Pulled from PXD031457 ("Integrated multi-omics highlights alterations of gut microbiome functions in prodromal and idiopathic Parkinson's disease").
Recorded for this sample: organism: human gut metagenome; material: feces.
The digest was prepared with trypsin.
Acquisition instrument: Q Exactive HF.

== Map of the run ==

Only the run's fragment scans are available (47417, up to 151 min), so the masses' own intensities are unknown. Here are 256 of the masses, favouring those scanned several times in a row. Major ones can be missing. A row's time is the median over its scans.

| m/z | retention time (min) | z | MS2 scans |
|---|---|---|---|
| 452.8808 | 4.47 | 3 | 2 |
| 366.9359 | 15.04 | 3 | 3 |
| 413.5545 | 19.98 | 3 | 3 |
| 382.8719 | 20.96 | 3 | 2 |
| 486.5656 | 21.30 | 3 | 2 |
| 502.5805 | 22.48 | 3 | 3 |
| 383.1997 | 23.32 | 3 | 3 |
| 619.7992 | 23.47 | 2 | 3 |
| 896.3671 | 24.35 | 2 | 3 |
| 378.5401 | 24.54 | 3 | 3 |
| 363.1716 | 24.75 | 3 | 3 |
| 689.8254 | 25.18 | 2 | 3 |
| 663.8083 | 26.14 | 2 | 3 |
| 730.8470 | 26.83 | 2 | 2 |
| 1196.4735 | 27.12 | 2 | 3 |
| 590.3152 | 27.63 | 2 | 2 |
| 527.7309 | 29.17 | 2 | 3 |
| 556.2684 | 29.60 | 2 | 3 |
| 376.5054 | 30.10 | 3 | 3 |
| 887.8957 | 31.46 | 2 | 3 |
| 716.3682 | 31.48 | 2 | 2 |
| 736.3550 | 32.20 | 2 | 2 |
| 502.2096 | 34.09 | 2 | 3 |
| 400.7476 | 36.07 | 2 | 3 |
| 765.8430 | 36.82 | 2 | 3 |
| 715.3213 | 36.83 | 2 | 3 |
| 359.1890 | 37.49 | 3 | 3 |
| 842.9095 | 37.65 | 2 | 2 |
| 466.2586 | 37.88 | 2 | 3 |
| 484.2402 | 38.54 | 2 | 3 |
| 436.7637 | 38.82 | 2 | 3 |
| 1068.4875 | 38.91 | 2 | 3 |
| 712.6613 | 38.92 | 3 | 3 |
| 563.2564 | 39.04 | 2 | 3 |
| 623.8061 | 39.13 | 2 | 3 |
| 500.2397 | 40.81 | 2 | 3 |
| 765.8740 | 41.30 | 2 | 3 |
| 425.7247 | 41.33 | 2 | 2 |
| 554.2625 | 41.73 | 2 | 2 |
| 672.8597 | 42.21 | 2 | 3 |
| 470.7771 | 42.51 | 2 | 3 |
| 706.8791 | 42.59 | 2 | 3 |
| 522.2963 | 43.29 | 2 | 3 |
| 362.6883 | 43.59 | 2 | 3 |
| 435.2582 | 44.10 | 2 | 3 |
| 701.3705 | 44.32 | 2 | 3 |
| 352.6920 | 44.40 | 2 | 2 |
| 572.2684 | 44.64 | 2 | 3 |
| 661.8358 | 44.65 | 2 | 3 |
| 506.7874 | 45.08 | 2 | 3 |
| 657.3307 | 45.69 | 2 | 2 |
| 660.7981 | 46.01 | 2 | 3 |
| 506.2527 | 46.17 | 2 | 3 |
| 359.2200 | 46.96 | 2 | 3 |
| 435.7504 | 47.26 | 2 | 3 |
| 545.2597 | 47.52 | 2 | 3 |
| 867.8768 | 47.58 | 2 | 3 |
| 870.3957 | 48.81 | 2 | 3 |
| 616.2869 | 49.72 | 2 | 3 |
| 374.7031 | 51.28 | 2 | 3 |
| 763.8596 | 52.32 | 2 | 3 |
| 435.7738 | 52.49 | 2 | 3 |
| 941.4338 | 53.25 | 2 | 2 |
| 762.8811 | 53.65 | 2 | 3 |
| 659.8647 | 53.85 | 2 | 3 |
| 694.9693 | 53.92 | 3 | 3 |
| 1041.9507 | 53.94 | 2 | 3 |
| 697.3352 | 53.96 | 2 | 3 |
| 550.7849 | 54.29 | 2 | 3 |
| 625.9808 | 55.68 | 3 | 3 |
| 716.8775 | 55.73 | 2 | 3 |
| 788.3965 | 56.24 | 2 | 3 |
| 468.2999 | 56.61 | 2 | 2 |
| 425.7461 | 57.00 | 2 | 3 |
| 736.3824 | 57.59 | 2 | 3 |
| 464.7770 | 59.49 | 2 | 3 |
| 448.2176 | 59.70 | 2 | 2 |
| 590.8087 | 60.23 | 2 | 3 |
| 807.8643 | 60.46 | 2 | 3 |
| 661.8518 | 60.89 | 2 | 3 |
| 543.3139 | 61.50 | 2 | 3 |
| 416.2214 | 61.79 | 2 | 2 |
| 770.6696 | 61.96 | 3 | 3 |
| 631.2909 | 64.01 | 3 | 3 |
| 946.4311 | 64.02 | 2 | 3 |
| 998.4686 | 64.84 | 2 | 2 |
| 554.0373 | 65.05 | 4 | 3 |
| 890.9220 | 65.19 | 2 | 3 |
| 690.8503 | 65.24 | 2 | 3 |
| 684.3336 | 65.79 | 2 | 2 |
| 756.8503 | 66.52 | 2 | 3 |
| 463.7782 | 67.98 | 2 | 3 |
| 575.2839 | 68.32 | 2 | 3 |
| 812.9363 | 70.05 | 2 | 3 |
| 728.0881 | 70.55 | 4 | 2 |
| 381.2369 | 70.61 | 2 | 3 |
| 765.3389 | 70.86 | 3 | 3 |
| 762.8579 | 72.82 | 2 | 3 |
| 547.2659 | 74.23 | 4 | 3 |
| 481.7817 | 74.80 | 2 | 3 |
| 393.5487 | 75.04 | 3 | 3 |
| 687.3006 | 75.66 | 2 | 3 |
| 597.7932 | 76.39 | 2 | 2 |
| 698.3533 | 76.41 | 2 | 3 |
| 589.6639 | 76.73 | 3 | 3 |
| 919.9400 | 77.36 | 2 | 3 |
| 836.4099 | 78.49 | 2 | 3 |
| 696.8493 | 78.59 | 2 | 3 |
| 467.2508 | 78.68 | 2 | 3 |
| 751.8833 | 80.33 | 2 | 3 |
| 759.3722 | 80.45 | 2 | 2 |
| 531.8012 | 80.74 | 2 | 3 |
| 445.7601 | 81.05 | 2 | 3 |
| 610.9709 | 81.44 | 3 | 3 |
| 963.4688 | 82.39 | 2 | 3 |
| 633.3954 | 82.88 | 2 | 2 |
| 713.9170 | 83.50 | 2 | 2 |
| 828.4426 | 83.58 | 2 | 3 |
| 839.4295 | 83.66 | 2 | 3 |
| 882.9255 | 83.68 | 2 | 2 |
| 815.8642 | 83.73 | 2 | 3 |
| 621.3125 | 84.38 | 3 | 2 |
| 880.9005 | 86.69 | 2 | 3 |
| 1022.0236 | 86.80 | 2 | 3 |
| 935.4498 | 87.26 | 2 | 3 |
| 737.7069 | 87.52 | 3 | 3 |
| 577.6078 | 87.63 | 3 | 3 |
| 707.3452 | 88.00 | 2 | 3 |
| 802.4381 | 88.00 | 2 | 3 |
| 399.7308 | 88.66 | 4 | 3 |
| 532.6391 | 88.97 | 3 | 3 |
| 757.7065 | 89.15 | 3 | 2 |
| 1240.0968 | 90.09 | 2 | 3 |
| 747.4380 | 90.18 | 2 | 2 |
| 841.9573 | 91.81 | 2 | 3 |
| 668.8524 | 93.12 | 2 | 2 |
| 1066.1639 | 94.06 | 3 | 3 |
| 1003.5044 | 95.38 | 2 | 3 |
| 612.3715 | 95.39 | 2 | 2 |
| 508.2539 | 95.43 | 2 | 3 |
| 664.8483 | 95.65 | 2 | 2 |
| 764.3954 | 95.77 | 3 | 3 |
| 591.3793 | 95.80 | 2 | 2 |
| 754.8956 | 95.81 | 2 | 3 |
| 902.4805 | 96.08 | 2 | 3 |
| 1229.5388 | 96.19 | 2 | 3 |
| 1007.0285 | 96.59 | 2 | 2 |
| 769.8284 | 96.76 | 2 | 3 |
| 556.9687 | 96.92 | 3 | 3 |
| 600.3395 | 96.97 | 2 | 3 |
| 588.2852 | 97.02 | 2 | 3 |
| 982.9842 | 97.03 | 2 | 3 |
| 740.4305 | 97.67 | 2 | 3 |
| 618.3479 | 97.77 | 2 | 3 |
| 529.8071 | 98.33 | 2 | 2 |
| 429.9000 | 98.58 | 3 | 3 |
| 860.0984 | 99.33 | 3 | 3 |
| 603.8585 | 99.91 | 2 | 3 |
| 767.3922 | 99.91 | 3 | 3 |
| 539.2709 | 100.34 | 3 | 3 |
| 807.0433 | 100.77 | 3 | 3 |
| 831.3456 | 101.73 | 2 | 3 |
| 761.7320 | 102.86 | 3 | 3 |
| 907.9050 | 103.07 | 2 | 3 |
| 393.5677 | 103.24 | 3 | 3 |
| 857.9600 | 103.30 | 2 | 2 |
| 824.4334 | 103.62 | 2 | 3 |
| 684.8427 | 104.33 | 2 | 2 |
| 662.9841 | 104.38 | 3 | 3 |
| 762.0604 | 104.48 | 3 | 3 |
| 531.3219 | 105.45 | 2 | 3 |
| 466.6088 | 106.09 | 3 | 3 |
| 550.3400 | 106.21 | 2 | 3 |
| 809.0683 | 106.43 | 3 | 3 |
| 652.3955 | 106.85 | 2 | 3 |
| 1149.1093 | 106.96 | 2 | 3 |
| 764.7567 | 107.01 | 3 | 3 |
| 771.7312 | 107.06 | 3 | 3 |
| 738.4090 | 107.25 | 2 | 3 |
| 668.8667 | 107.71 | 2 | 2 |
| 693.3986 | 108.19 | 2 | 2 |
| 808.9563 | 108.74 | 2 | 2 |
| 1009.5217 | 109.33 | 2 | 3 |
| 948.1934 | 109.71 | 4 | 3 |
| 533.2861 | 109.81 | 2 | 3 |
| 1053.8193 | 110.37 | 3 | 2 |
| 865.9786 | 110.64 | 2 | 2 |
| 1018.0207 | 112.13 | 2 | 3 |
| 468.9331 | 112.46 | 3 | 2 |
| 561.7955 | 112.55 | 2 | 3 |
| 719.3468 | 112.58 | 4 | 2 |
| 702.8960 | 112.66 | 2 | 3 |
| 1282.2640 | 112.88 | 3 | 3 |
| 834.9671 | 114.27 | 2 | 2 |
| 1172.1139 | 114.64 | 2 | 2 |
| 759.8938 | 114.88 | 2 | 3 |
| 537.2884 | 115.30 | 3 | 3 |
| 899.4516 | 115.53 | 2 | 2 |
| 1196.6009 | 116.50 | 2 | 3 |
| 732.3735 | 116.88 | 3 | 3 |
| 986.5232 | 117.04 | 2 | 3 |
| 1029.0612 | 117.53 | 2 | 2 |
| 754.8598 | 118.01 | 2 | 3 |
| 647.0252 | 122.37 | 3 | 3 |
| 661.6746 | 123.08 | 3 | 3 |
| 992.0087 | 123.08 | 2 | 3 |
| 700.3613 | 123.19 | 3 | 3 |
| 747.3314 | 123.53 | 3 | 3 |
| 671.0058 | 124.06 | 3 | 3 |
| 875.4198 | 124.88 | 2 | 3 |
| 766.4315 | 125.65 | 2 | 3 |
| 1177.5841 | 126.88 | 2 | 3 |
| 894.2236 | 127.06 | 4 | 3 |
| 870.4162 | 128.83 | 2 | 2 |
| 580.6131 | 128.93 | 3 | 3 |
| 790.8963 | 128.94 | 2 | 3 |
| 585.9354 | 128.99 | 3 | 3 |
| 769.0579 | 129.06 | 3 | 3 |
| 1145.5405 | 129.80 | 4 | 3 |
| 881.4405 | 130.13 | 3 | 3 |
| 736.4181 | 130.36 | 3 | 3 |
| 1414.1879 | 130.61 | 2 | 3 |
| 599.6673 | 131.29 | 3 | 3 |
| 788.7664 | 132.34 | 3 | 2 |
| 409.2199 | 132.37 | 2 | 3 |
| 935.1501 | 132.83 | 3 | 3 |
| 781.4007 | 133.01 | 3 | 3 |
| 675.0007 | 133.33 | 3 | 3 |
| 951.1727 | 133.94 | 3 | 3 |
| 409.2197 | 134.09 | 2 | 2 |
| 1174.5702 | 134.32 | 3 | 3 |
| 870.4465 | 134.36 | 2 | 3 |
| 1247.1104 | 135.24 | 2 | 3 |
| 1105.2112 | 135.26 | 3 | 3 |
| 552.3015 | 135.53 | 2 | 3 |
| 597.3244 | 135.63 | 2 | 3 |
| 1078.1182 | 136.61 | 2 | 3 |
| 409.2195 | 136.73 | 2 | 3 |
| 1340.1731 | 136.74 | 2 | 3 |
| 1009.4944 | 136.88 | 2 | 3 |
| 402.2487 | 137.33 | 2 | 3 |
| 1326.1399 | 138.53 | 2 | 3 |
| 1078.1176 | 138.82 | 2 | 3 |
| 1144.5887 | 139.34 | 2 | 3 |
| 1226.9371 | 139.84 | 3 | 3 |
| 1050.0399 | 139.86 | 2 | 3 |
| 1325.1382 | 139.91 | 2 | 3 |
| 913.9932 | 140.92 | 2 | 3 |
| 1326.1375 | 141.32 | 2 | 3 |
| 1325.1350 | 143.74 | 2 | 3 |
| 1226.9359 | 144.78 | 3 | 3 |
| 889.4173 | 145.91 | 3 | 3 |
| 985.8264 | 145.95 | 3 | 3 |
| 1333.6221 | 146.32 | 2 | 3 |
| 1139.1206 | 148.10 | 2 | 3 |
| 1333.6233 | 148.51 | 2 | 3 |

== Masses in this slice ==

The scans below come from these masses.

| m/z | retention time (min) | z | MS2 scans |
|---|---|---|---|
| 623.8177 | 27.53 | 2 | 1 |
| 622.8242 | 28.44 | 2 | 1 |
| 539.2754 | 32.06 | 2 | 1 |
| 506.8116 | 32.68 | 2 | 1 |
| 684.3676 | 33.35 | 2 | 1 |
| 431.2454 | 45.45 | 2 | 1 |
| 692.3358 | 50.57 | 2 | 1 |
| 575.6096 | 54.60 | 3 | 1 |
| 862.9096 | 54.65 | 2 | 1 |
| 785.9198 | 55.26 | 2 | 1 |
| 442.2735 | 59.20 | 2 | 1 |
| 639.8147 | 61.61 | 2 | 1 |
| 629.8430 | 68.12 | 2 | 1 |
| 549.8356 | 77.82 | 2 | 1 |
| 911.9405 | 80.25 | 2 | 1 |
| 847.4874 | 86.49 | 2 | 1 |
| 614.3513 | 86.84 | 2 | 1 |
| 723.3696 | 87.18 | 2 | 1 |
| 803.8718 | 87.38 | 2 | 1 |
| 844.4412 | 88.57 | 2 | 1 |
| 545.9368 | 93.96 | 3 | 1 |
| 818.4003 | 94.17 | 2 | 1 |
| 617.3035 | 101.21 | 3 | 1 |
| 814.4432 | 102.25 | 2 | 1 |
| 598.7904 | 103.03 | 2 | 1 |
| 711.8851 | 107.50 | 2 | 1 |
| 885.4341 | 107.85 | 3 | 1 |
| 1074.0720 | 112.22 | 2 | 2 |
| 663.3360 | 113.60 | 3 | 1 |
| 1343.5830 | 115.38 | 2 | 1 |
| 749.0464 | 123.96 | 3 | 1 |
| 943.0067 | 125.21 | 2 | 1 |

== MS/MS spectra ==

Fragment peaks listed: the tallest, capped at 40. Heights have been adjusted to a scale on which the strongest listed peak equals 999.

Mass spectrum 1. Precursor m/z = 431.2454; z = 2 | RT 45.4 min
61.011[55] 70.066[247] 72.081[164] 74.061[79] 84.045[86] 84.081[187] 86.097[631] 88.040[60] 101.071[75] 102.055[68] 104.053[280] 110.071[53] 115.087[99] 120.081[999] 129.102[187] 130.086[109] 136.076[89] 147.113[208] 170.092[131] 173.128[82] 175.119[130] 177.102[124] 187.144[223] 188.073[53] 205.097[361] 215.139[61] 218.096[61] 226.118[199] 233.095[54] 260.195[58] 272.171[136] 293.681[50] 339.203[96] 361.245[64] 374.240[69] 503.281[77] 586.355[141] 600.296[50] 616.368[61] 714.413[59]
Sequence: FGAPQITK [98%]
Peaks accounted for: 70.07 P immonium, 74.06 T immonium, 84.05 Q-NH3 immonium, 84.08 K-NH3 immonium, 86.10 L/I immonium, 101.07 Q immonium, 120.08 F immonium, 129.10 y(1)-H2O, 130.09 y(1)-NH3, 147.11 y(1), 177.10 a(2), 187.14 int(IT-CO), 205.10 b(2), 215.14 int(IT), 226.12 int(PQ), 293.68 y(5)^2+, 339.20 int(PQI), 361.25 y(3), 586.36 y(5), 714.41 y(7)

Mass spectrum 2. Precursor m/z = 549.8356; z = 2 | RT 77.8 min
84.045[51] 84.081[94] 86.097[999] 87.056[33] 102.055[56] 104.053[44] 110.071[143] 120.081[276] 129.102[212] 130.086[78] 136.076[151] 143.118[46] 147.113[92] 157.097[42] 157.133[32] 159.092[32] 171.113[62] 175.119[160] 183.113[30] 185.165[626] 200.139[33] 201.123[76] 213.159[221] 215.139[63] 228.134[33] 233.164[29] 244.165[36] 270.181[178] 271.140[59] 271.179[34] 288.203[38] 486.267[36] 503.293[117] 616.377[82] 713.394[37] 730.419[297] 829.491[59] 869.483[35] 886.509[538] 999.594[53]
Sequence: VLGVNINTLR [99%]
Peaks accounted for: 86.10 L/I immonium, 87.06 N immonium, 129.10 int(GV-CO), 143.12 int(LG-CO), 157.10 int(GV), 171.11 int(LG), 175.12 y(1), 185.17 a(2), 200.14 int(NI-CO), 213.16 b(2), 215.14 int(TL), 228.13 int(NI), 270.18 b(3), 271.14 int(GVN), 271.18 y(2)-NH3, 288.20 y(2), 486.27 y(4)-NH3, 503.29 y(4), 616.38 y(5), 713.39 y(6)-NH3, 730.42 y(6), 829.49 y(7), 869.48 y(8)-NH3, 886.51 y(8), 999.59 y(9)

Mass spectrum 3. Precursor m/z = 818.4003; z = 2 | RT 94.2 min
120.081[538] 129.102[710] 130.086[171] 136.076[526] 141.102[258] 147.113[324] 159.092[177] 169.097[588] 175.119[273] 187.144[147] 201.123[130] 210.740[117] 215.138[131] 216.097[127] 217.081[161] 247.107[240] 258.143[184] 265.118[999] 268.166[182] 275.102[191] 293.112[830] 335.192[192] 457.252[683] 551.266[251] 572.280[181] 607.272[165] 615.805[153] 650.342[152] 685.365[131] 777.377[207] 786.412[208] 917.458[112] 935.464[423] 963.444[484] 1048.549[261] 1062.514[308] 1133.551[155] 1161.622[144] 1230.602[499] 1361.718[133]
Sequence: EYIPAVGEGIEEAMK [99%]
Peaks accounted for: 129.10 y(1)-H2O, 130.09 y(1)-NH3, 136.08 Y immonium, 141.10 int(PA-CO), 147.11 y(1), 169.10 int(PA), 265.12 a(2), 268.17 int(PAV), 275.10 b(2)-H2O, 293.11 b(2), 607.27 y(5), 615.81 y(12)^2+, 777.38 y(7), 963.44 y(9), 1062.51 y(10), 1133.55 y(11), 1230.60 y(12)

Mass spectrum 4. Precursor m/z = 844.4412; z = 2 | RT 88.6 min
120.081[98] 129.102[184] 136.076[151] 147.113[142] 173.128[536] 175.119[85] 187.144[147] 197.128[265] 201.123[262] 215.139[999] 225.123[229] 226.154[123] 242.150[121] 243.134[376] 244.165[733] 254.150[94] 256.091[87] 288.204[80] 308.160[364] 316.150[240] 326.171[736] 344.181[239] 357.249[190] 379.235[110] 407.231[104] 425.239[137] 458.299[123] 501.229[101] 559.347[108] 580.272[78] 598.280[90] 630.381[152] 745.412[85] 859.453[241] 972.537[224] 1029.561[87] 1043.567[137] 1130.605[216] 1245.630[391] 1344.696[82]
Sequence: EITVDSALNDATTLPK [99%]
Peaks accounted for: 129.10 y(1)-H2O, 147.11 y(1), 173.13 int(TV-CO), 201.12 int(TV), 215.14 a(2), 225.12 b(2)-H2O, 226.15 y(2)-H2O, 243.13 b(2), 244.17 y(2), 316.15 int(TVD), 326.17 b(3)-H2O, 344.18 b(3), 357.25 y(3), 425.24 b(4)-H2O, 458.30 y(4), 559.35 y(5), 630.38 y(6), 745.41 y(7), 859.45 y(8), 972.54 y(9), 1043.57 y(10), 1130.61 y(11), 1245.63 y(12), 1344.70 y(13)

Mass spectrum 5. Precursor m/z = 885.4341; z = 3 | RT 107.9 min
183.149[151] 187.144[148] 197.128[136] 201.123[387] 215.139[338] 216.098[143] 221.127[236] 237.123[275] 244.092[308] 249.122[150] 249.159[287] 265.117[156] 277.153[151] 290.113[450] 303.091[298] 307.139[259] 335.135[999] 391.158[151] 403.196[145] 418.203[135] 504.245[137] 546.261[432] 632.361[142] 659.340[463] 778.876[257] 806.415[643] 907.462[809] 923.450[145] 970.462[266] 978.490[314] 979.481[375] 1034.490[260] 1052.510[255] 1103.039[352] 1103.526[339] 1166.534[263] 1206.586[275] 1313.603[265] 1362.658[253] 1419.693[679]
Sequence: GNYLTFLTADHGGVNNATFLQDQR selected as M+2 [99%]
Peaks accounted for: 187.14 int(LT-CO), 197.13 int(LT-H2O), 215.14 int(LT), 216.10 int(QD-CO), 221.13 int(TF-CO), 244.09 int(QD), 249.12 int(TF), 249.16 int(YL-CO), 265.12 y(4)-NH3^2+, 277.15 int(YL), 307.14 a(3), 335.14 b(3), 418.20 y(3), 504.25 int(FLQD), 546.26 y(4), 659.34 y(5), 778.88 y(14)^2+, 806.42 y(6), 907.46 y(7), 970.46 y(18)-NH3^2+, 978.49 y(8), 1052.51 y(19)^2+, 1103.04 y(20)^2+, 1166.53 b(22)-H2O^2+, 1206.59 y(10), 1362.66 y(12), 1419.69 y(13)

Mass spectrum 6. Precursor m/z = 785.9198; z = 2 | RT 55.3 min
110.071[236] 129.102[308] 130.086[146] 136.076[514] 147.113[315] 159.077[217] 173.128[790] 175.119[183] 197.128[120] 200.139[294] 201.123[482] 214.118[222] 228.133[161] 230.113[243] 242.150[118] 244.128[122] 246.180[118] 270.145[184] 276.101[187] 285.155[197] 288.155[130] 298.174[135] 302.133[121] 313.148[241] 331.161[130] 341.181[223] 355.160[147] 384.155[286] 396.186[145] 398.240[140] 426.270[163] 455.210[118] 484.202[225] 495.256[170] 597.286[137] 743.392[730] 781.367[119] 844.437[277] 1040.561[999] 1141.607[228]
Sequence: TVSAATPVTPEQEIK [99%]
Peaks accounted for: 129.10 y(1)-H2O, 130.09 y(1)-NH3, 147.11 y(1), 159.08 int(SA), 173.13 a(2), 197.13 int(PV), 201.12 b(2), 230.11 int(SAA), 244.13 int(AAT), 270.15 b(3)-H2O, 288.16 b(3), 298.17 int(TPV), 331.16 int(SAAT), 341.18 b(4)-H2O, 355.16 int(PEQ), 484.20 int(PEQE), 597.29 int(PEQEI), 743.39 y(6), 844.44 y(7), 1040.56 y(9), 1141.61 y(10)

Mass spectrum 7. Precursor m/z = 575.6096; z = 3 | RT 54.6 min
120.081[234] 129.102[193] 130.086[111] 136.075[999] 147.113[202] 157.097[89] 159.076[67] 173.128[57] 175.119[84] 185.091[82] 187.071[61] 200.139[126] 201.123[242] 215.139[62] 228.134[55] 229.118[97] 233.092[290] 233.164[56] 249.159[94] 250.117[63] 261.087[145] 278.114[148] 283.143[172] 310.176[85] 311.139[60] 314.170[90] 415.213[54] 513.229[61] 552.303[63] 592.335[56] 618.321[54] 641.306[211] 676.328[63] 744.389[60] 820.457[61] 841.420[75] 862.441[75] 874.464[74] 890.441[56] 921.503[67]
Sequence: YNPSSDTATHVELYK [90%]
Peaks accounted for: 129.10 y(1)-H2O, 130.09 y(1)-NH3, 136.08 Y immonium, 147.11 y(1), 250.12 a(2), 261.09 b(2)-NH3, 278.11 b(2), 310.18 y(2), 552.30 y(4)

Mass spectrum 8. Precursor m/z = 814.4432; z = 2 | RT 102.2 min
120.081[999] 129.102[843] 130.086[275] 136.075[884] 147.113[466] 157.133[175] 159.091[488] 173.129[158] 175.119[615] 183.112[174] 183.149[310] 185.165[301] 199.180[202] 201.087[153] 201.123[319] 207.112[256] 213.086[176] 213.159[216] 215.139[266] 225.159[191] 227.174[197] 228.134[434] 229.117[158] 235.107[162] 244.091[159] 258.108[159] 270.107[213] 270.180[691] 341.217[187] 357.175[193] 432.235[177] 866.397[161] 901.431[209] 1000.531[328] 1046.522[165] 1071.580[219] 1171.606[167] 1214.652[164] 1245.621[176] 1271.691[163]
Sequence: unknown

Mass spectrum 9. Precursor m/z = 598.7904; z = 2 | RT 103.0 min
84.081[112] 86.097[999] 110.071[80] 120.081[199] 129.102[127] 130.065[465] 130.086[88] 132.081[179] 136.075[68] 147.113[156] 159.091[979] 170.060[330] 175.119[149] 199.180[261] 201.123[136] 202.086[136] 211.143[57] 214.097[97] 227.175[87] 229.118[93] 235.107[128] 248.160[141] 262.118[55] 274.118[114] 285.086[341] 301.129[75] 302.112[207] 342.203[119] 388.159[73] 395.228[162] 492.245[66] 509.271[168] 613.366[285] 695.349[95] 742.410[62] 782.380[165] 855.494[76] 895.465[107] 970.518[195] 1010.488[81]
Sequence: WDLSWNFTK [99%]
Peaks accounted for: 84.08 K-NH3 immonium, 86.10 L/I immonium, 120.08 F immonium, 129.10 y(1)-H2O, 130.09 y(1)-NH3, 147.11 y(1), 159.09 W immonium, 201.12 int(LS), 229.12 int(DL), 248.16 y(2), 262.12 int(NF), 274.12 a(2), 301.13 int(WN), 302.11 b(2), 388.16 int(SWN), 395.23 y(3), 492.25 y(4)-NH3, 509.27 y(4), 695.35 y(5), 782.38 y(6), 895.47 y(7), 1010.49 y(8)

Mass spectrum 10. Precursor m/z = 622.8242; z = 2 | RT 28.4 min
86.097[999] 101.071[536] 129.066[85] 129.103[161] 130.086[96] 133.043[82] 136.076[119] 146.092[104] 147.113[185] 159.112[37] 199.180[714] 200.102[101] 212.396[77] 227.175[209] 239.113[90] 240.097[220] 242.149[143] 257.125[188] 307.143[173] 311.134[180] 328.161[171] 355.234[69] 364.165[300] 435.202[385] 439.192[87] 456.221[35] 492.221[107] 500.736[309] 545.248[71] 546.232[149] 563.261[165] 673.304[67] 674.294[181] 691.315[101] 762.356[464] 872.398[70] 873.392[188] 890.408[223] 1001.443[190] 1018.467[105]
Sequence: LLQQAQQAGC[+57.0215]K [99%]
Peaks accounted for: 86.10 L/I immonium, 101.07 Q immonium, 129.07 int(AG), 129.10 y(1)-H2O, 130.09 y(1)-NH3, 133.04 C(cam) immonium, 147.11 y(1), 199.18 a(2), 200.10 int(QA), 227.18 b(2), 242.15 int(LQ), 257.13 int(QQ), 307.14 y(2), 328.16 int(QQA), 355.23 b(3), 364.17 y(3), 435.20 y(4), 456.22 int(QQAQ), 546.23 y(5)-NH3, 563.26 y(5), 674.29 y(6)-NH3, 691.32 y(6), 762.36 y(7), 873.39 y(8)-NH3, 890.41 y(8), 1001.44 y(9)-NH3, 1018.47 y(9)

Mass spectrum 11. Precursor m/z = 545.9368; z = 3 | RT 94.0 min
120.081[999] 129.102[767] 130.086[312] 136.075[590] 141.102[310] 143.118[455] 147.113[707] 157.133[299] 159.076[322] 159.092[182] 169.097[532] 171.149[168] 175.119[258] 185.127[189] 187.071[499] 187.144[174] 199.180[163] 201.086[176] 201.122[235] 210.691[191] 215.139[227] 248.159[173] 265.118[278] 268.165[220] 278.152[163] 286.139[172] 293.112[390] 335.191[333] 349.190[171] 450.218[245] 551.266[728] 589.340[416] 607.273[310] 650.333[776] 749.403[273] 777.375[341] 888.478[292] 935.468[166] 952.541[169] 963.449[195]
The same neutral mass as scan 3, in a different charge state and at about the same time. The peaks in common include scan 3's b(2), y(1), y(5), y(7) and y(9).
Sequence: EYIPAVGEGIEEAMK [99%]
Peaks accounted for: 129.10 y(1)-H2O, 130.09 y(1)-NH3, 136.08 Y immonium, 147.11 y(1), 265.12 a(2), 268.17 int(PAV), 278.15 y(2), 286.14 int(VGE), 293.11 b(2), 349.19 y(3), 607.27 y(5), 777.38 y(7), 963.45 y(9)

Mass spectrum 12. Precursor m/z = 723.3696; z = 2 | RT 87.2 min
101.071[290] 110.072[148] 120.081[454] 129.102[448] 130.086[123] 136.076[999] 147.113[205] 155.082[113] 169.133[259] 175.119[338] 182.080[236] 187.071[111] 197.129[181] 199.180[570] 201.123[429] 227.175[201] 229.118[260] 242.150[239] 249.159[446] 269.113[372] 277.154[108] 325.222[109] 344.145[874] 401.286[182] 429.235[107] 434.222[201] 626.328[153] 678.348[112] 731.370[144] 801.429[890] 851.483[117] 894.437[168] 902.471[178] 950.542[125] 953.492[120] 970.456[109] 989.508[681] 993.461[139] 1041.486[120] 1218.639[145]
Sequence: LDDISTPGMDLIR [99%]
Peaks accounted for: 175.12 y(1), 201.12 a(2), 229.12 b(2), 344.15 b(3), 401.29 y(3), 801.43 y(7), 902.47 y(8), 989.51 y(9)

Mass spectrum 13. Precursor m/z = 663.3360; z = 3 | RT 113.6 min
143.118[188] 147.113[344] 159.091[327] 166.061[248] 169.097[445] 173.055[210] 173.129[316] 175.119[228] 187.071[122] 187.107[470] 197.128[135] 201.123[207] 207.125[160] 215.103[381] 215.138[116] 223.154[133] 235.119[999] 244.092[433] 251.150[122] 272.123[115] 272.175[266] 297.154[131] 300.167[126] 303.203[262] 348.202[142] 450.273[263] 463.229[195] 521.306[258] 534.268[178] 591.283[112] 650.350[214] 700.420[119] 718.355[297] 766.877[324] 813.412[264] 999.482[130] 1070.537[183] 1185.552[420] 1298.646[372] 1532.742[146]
Sequence: VDGALPHIDAWYEAFGVK [99%]
Peaks accounted for: 147.11 y(1), 159.09 W immonium, 173.06 int(DG), 187.07 int(DA), 187.11 a(2), 207.13 int(PH-CO), 215.10 b(2), 223.15 int(HI-CO), 235.12 int(PH), 244.09 int(DGA), 251.15 int(HI), 272.12 b(3), 303.20 y(3), 348.20 int(LPH), 450.27 y(4), 463.23 int(PHID), 521.31 y(5), 534.27 int(PHIDA), 650.35 y(6), 718.36 y(12)^2+, 766.88 y(13)^2+, 813.41 y(7), 999.48 y(8), 1070.54 y(9), 1185.55 y(10), 1298.65 y(11), 1532.74 y(13)

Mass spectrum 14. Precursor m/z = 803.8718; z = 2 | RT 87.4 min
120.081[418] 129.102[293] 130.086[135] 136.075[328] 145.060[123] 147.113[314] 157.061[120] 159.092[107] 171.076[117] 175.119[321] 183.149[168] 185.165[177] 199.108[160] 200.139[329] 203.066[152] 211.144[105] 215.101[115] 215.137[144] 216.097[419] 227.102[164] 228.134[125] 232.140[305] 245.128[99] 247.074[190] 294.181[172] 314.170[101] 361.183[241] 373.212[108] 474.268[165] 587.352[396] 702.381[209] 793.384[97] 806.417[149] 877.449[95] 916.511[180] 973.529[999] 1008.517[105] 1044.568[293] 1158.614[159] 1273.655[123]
Sequence: SDMDNAGLTDIIEGR [99%]
Peaks accounted for: 175.12 y(1), 203.07 b(2), 215.14 int(LT), 232.14 y(2), 247.07 int(DM), 361.18 y(3), 474.27 y(4), 587.35 y(5), 702.38 y(6), 916.51 y(8), 973.53 y(9), 1044.57 y(10), 1158.61 y(11)

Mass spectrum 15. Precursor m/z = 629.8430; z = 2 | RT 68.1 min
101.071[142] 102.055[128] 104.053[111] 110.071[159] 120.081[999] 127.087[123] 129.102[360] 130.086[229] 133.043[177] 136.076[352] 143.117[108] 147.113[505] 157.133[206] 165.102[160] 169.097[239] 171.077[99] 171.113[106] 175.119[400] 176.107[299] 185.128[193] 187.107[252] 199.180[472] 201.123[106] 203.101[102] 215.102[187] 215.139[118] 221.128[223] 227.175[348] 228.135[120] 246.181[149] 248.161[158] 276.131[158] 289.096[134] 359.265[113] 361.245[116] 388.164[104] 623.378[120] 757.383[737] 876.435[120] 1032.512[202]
Sequence: LIFQPAEEGVR [90%]
Peaks accounted for: 101.07 Q immonium, 102.06 E immonium, 120.08 F immonium, 175.12 y(1), 199.18 a(2), 227.18 b(2), 757.38 y(7), 1032.51 y(9)

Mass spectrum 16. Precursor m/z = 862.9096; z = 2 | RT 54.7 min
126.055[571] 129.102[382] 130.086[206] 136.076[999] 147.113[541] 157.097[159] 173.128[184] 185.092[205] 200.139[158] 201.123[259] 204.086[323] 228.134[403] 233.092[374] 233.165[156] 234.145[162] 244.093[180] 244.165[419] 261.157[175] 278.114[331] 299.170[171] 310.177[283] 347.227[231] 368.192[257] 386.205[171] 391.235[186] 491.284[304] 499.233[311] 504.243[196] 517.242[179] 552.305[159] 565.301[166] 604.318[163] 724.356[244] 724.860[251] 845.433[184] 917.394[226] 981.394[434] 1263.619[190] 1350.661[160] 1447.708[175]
The same neutral mass as scan 7, at another charge and at about the same time. Recurring here: that scan's b(2), y(1), y(2) and y(4).
Sequence: YNPSSDTATHVELYK [90%]
Peaks accounted for: 129.10 y(1)-H2O, 130.09 y(1)-NH3, 136.08 Y immonium, 147.11 y(1), 278.11 b(2), 310.18 y(2), 552.31 y(4), 724.36 y(13)^2+, 724.86 y(13)^2+ isotope, 1263.62 y(11), 1350.66 y(12), 1447.71 y(13)

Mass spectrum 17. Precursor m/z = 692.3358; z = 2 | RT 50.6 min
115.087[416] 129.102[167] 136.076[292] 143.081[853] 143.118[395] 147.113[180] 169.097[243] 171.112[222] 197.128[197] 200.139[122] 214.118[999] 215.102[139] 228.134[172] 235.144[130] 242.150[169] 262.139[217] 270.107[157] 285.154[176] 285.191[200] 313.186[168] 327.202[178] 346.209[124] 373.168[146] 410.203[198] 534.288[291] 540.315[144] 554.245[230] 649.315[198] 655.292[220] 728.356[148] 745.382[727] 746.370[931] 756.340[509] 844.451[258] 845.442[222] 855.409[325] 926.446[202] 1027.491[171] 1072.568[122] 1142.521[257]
Sequence: AAVDTAVTTYEDK [99%]
Peaks accounted for: 115.09 a(2), 129.10 y(1)-H2O, 136.08 Y immonium, 143.08 b(2), 147.11 y(1), 242.15 b(3), 262.14 y(2), 373.17 y(3)-H2O, 554.25 y(4), 655.29 y(5), 756.34 y(6), 855.41 y(7), 926.45 y(8), 1027.49 y(9), 1142.52 y(10)
Probable second peptide in the scan: AAAVNIVPNSTGAAK [z=2] - 214.12 b(3), 313.19 b(4), 346.21 y(4), 534.29 y(6), 540.32 b(6), 745.38 y(8), 844.45 y(9)

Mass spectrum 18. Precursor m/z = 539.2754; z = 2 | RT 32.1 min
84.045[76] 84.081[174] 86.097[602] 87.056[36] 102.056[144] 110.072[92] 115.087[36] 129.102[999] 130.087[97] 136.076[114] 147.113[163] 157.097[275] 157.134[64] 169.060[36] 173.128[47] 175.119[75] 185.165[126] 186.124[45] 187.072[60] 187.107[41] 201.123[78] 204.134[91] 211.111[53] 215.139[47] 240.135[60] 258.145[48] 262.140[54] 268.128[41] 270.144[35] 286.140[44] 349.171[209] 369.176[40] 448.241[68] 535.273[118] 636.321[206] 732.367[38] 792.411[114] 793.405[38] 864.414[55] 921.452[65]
Sequence: GVEGVTSVSDK [99%]
Peaks accounted for: 84.05 E-H2O immonium, 84.08 K-NH3 immonium, 102.06 E immonium, 129.10 a(2), 130.09 y(1)-NH3, 147.11 y(1), 157.10 b(2), 169.06 int(EG-H2O), 173.13 int(VT-CO), 187.07 int(EG), 187.11 int(SV), 201.12 int(VT), 258.15 a(3), 262.14 y(2), 268.13 b(3)-H2O, 286.14 b(3), 349.17 y(3), 448.24 y(4), 535.27 y(5), 636.32 y(6), 792.41 y(8), 921.45 y(9)

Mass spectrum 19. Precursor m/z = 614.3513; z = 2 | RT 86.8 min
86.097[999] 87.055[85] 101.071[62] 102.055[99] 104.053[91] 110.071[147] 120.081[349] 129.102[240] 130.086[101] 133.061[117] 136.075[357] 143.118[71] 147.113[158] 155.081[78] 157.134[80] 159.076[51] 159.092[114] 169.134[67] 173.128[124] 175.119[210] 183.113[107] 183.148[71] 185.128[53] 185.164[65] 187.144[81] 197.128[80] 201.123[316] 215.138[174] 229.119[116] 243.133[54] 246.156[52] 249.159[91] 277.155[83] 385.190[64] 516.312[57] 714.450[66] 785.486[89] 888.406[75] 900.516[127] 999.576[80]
Sequence: EVVDAVVEIVR [99%]
Peaks accounted for: 86.10 L/I immonium, 102.06 a(1), 175.12 y(1), 201.12 a(2), 229.12 b(2), 516.31 y(4), 714.45 y(6), 785.49 y(7), 900.52 y(8), 999.58 y(9)

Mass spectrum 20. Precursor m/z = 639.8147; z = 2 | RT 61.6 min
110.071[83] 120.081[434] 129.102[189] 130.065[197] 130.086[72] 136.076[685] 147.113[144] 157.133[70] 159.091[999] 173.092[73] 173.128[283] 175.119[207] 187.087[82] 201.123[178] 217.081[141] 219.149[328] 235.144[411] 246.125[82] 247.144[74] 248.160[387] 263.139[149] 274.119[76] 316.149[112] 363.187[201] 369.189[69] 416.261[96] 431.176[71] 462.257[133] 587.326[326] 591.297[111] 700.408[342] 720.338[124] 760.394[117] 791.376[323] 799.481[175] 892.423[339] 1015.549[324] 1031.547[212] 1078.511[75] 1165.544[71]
Sequence: LSWTAEEVDTK [99%]
Peaks accounted for: 129.10 y(1)-H2O, 130.09 y(1)-NH3, 147.11 y(1), 159.09 W immonium, 173.09 int(TA), 173.13 a(2), 201.12 b(2), 217.08 int(DT), 246.13 int(SW-CO), 248.16 y(2), 274.12 int(SW), 316.15 int(VDT), 363.19 y(3), 369.19 b(3)-H2O, 431.18 int(TAEE), 462.26 y(4), 591.30 y(5), 720.34 y(6), 791.38 y(7), 892.42 y(8), 1078.51 y(9), 1165.54 y(10)

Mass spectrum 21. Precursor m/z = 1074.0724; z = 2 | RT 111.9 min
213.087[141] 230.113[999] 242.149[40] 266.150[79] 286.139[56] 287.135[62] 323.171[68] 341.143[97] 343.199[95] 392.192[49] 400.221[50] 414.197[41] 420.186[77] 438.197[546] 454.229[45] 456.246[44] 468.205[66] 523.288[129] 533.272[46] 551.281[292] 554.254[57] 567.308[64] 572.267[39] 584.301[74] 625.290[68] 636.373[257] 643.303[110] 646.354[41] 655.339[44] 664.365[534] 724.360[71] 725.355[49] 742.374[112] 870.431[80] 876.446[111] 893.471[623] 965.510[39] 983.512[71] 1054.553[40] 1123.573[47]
Sequence: SAQLGDAVQLASLPPAGDILPN [99%]
Peaks accounted for: 213.09 y(2)-NH3, 230.11 y(2), 242.15 int(QL), 266.15 int(PPA), 286.14 int(LGD), 287.14 b(3), 323.17 int(PPAG), 341.14 int(PAGD), 343.20 y(3), 400.22 b(4), 414.20 int(QLGD), 438.20 int(PPAGD), 454.23 int(PAGDI), 551.28 int(PPAGDI), 554.25 b(6)-H2O, 572.27 b(6), 625.29 b(7)-H2O, 643.30 b(7), 724.36 b(8)-H2O, 742.37 b(8), 870.43 b(9), 876.45 y(9)-NH3, 893.47 y(9), 965.51 b(10)-H2O, 983.51 b(10), 1054.55 b(11), 1123.57 b(12)-H2O

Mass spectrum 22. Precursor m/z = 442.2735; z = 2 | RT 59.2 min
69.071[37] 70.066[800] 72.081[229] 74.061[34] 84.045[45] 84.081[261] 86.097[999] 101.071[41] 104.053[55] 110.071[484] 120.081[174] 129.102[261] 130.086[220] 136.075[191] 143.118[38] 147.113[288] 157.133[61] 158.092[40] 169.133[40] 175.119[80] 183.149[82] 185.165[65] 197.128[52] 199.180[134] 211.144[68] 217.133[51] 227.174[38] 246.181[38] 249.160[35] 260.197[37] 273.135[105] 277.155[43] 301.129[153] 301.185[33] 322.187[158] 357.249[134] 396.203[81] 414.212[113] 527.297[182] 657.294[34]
Sequence: HYLLPLK [95%]
Peaks accounted for: 70.07 P immonium, 84.08 K-NH3 immonium, 86.10 L/I immonium, 110.07 H immonium, 129.10 y(1)-H2O, 130.09 y(1)-NH3, 136.08 Y immonium, 147.11 y(1), 183.15 int(LP-CO), 199.18 int(LL-CO), 211.14 int(LP), 227.17 int(LL), 249.16 int(YL-CO), 260.20 y(2), 273.14 a(2), 277.16 int(YL), 301.13 b(2), 357.25 y(3), 396.20 b(3)-H2O, 414.21 b(3), 527.30 b(4)

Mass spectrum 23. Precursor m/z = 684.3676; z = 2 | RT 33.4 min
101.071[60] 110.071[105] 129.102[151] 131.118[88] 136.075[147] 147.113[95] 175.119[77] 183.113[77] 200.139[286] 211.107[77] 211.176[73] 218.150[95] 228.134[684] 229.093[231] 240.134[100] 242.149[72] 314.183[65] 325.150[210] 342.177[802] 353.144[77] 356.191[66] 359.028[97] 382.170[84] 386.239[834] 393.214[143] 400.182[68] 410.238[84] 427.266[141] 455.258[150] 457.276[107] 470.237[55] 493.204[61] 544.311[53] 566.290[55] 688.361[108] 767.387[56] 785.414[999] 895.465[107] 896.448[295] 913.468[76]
Sequence: INNIQPGSSAPAAK [99%]
Peaks accounted for: 101.07 Q immonium, 129.10 y(1)-H2O, 147.11 y(1), 200.14 a(2), 211.11 b(2)-NH3, 218.15 y(2), 228.13 b(2), 229.09 int(NN), 240.13 int(APA), 242.15 int(IQ), 314.18 a(3), 325.15 b(3)-NH3, 342.18 b(3), 356.19 int(NIQ), 386.24 y(4), 393.21 y(9)^2+, 400.18 int(PGSSA), 427.27 a(4), 455.26 b(4), 457.28 y(5), 470.24 int(NNIQ), 544.31 y(6), 566.29 b(5)-NH3, 688.36 y(8), 785.41 y(9), 895.47 y(10)-H2O, 896.45 y(10)-NH3, 913.47 y(10)

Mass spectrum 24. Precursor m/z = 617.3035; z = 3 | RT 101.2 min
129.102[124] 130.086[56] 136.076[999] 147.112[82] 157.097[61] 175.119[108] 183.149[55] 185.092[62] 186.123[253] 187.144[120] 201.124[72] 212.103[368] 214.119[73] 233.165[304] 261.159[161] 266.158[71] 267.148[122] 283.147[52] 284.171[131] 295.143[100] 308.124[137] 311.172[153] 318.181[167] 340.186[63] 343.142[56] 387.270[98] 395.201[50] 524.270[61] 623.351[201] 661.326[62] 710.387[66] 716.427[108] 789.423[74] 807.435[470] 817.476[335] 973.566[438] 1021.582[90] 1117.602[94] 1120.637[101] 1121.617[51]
Sequence: SGYFFMPNVPSPIEHK [90%]
Peaks accounted for: 129.10 y(1)-H2O, 130.09 y(1)-NH3, 136.08 Y immonium, 147.11 y(1), 267.15 y(2)-NH3, 284.17 y(2), 308.12 b(3), 311.17 int(PNV), 340.19 int(PIE), 343.14 int(MPN), 395.20 y(3)-H2O, 524.27 int(PSPIE), 623.35 y(5), 661.33 int(PSPIEH), 710.39 y(6), 789.42 y(7)-H2O, 807.44 y(7), 1117.60 y(10)

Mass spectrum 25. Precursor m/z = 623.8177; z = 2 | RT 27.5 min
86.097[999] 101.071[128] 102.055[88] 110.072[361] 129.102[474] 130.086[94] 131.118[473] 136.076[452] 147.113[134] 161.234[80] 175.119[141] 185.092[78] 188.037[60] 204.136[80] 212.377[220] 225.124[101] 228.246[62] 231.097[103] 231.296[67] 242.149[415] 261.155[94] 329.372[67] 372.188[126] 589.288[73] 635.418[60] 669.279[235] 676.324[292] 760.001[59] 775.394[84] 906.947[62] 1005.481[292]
Sequence: LQTEVSAEQNK [95%]
Peaks accounted for: 86.10 L/I immonium, 101.07 Q immonium, 102.06 E immonium, 129.10 y(1)-H2O, 130.09 y(1)-NH3, 147.11 y(1), 225.12 b(2)-NH3, 231.10 int(TE), 242.15 b(2), 261.16 y(2), 372.19 y(3)-NH3, 589.29 y(5), 676.32 y(6), 775.39 y(7), 1005.48 y(9)

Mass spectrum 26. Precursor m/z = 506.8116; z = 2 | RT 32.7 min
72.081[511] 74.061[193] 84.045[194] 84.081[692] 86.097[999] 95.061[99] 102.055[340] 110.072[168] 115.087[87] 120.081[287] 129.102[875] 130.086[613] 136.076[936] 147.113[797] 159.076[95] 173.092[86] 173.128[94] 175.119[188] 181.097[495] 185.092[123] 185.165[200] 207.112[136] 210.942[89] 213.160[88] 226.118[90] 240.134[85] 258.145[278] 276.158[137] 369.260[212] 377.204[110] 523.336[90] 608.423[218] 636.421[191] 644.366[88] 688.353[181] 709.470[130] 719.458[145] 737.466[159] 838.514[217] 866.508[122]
Sequence: LVRPGITEK [99%]
Peaks accounted for: 72.08 V immonium, 74.06 T immonium, 84.05 E-H2O immonium, 84.08 K-NH3 immonium, 86.10 L/I immonium, 102.06 E immonium, 129.10 y(1)-H2O, 130.09 y(1)-NH3, 147.11 y(1), 185.17 a(2), 213.16 b(2), 258.15 y(2)-H2O, 276.16 y(2), 369.26 b(3), 377.20 y(3), 523.34 b(5), 608.42 a(6), 636.42 b(6), 644.37 y(6), 709.47 a(7), 719.46 b(7)-H2O, 737.47 b(7), 838.51 a(8), 866.51 b(8)

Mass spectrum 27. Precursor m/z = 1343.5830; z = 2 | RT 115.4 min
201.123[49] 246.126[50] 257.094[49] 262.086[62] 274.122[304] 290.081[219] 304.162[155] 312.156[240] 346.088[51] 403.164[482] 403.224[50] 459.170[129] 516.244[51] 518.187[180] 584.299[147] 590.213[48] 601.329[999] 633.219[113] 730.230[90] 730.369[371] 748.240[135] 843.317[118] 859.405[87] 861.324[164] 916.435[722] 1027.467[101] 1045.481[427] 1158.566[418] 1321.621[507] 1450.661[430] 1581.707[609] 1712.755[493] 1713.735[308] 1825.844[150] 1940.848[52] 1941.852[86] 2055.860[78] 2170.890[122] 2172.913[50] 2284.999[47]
Sequence: IC[+57.0215]ELDDDLMMEYLEGEEPTVER [99%]
Peaks accounted for: 201.12 int(TV), 246.13 a(2), 262.09 int(C[+57.0215]E-CO), 274.12 b(2), 290.08 int(C[+57.0215]E), 304.16 y(2), 346.09 int(DDD), 403.16 b(3), 403.22 y(3), 459.17 int(LDDD), 516.24 b(4), 518.19 int(C[+57.0215]ELD), 584.30 y(5)-NH3, 601.33 y(5), 730.37 y(6), 843.32 b(7)-H2O, 859.41 y(7), 861.32 b(7), 916.44 y(8), 1027.47 y(9)-H2O, 1045.48 y(9), 1158.57 y(10), 1321.62 y(11), 1450.66 y(12), 1581.71 y(13), 1712.76 y(14), 1825.84 y(15), 1940.85 y(16), 1941.85 y(16) isotope, 2055.86 y(17), 2170.89 y(18)

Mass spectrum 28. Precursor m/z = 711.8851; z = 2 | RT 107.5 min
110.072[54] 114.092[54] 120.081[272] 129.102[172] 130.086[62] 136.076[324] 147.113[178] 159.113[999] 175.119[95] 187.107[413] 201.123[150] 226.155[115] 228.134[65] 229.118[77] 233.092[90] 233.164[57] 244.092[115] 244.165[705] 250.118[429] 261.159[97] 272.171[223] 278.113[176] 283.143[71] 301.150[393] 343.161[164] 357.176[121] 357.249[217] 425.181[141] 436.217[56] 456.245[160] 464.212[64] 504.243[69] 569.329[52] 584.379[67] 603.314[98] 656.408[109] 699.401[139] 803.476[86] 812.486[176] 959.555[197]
Sequence: SVNYFLDQVLPK [99%]
Peaks accounted for: 120.08 F immonium, 129.10 y(1)-H2O, 130.09 y(1)-NH3, 136.08 Y immonium, 147.11 y(1), 159.11 a(2), 187.11 b(2), 201.12 int(LD-CO), 226.16 y(2)-H2O, 228.13 int(QV), 229.12 int(LD), 233.16 int(FL-CO), 244.09 int(DQ), 244.17 y(2), 250.12 int(NY-CO), 261.16 int(FL), 278.11 int(NY), 283.14 b(3)-H2O, 301.15 b(3), 343.16 int(DQV), 357.18 int(LDQ), 357.25 y(3), 425.18 int(NYF), 436.22 a(4), 456.25 int(LDQV), 464.21 b(4), 504.24 int(FLDQ), 584.38 y(5), 699.40 y(6), 812.49 y(7), 959.56 y(8)

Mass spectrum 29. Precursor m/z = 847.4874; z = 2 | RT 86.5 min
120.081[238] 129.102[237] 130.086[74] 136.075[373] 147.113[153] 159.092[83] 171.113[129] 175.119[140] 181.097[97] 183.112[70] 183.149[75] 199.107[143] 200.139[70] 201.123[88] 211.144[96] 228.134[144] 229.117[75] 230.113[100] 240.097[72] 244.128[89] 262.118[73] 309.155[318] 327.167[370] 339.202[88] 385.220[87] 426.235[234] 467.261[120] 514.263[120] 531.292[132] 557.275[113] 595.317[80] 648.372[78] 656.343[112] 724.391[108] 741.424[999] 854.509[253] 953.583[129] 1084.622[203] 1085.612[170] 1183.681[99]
Sequence: IAPTQVMVIPIQQQK [99%]
Peaks accounted for: 129.10 y(1)-H2O, 130.09 y(1)-NH3, 147.11 y(1), 309.16 int(PTQ-H2O), 327.17 int(PTQ), 339.20 int(PIQ), 385.22 y(3)-H2O, 426.24 int(PTQV), 467.26 int(PIQQ), 514.26 y(4)-NH3, 531.29 y(4), 557.28 int(PTQVM), 595.32 int(PIQQQ), 656.34 int(PTQVMV), 724.39 y(6)-NH3, 741.42 y(6), 854.51 y(7), 953.58 y(8), 1084.62 y(9), 1183.68 y(10)

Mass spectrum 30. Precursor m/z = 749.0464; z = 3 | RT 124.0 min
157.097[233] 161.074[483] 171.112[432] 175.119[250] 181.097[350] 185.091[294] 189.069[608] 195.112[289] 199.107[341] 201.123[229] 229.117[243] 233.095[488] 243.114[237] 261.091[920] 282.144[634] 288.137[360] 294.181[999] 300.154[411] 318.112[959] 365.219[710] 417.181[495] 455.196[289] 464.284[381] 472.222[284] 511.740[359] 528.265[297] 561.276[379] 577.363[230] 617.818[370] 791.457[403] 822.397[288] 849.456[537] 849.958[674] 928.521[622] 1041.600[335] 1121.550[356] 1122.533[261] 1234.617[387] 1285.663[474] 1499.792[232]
Sequence: VGMEMPTTLDELHDVLVAFK [99%]
Peaks accounted for: 157.10 b(2), 282.14 int(PTT-H2O), 288.14 b(3), 294.18 y(2), 300.15 int(PTT), 318.11 int(GME), 365.22 y(3), 417.18 b(4), 464.28 y(4), 528.27 int(PTTLD), 577.36 y(5), 791.46 y(7), 849.46 y(15)^2+, 849.96 y(15)^2+ isotope, 928.52 y(8), 1041.60 y(9), 1285.66 y(11), 1499.79 y(13)

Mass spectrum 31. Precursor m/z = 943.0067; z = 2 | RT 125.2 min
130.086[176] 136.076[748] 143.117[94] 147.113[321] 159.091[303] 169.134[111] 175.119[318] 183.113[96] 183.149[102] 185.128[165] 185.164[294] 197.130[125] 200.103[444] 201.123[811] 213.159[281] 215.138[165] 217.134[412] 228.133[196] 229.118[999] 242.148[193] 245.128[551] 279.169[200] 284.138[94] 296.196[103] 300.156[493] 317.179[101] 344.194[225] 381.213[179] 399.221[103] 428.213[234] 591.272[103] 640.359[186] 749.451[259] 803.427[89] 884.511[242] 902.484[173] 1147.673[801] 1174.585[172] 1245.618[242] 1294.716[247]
Sequence: DLAQYFPSTILQYVVK [90%]
Peaks accounted for: 130.09 y(1)-NH3, 136.08 Y immonium, 147.11 y(1), 185.13 int(LA), 197.13 int(TI-H2O), 200.10 int(AQ), 201.12 a(2), 215.14 int(TI), 217.13 int(FP-CO), 229.12 b(2), 242.15 int(LQ), 245.13 int(FP), 300.16 b(3), 399.22 int(PSTI), 428.21 b(4), 591.27 b(5), 749.45 y(6), 1147.67 y(10), 1294.72 y(11)

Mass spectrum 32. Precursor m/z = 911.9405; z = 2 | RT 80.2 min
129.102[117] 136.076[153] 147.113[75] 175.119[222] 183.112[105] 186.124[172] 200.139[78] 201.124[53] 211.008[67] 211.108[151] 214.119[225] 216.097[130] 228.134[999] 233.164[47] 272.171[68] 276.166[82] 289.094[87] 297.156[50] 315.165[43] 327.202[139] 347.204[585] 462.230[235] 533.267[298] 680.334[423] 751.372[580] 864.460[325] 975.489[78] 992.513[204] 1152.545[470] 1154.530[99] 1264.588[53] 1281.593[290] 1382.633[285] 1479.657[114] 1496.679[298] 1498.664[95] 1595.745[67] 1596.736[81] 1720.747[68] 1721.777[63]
Sequence: INVNTEC[+57.0215]QLS[+27.9949]FAAATR [85%] or none of these [15%]
Peaks accounted for: 175.12 y(1), 186.12 int(NV-CO), 200.14 a(2), 211.11 b(2)-NH3, 214.12 int(NV), 216.10 int(NT), 228.13 b(2), 276.17 y(2), 289.09 int(C[+57.0215]Q), 297.16 int(VNT-H2O), 315.17 int(VNT), 327.20 b(3), 347.20 y(3), 751.37 y(7), 864.46 y(8), 975.49 y(9)-NH3, 992.51 y(9), 1152.55 y(10), 1281.59 y(11), 1382.63 y(12), 1479.66 y(13)-NH3, 1496.68 y(13), 1595.75 y(14), 1596.74 y(14) isotope

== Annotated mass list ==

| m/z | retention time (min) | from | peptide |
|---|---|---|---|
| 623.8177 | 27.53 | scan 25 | LQTEVSAEQNK |
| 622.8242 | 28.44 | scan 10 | LLQQAQQAGC[+57.0215]K |
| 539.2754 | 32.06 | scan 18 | GVEGVTSVSDK |
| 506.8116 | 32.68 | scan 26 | LVRPGITEK |
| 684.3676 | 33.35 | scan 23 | INNIQPGSSAPAAK |
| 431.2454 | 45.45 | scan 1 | FGAPQITK |
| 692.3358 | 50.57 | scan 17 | AAVDTAVTTYEDK |
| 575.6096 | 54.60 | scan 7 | YNPSSDTATHVELYK |
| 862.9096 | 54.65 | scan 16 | YNPSSDTATHVELYK |
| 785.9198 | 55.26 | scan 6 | TVSAATPVTPEQEIK |
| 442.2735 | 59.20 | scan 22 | HYLLPLK |
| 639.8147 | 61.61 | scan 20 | LSWTAEEVDTK |
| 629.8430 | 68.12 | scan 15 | LIFQPAEEGVR |
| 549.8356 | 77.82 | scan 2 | VLGVNINTLR |
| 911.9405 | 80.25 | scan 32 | INVNTEC[+57.0215]QLS[+27.9949]FAAATR |
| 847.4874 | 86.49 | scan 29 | IAPTQVMVIPIQQQK |
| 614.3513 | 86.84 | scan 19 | EVVDAVVEIVR |
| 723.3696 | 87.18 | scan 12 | LDDISTPGMDLIR |
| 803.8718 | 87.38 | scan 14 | SDMDNAGLTDIIEGR |
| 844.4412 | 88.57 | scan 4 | EITVDSALNDATTLPK |
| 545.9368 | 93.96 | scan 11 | EYIPAVGEGIEEAMK |
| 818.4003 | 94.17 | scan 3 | EYIPAVGEGIEEAMK |
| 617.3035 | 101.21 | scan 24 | SGYFFMPNVPSPIEHK |
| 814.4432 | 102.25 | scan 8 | unassigned |
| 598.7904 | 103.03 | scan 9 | WDLSWNFTK |
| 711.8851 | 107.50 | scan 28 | SVNYFLDQVLPK |
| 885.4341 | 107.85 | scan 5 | GNYLTFLTADHGGVNNATFLQDQR selected as M+2 |
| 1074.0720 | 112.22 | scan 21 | SAQLGDAVQLASLPPAGDILPN |
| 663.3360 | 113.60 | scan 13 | VDGALPHIDAWYEAFGVK |
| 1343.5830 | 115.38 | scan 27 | IC[+57.0215]ELDDDLMMEYLEGEEPTVER |
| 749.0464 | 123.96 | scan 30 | VGMEMPTTLDELHDVLVAFK |
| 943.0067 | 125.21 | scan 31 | DLAQYFPSTILQYVVK |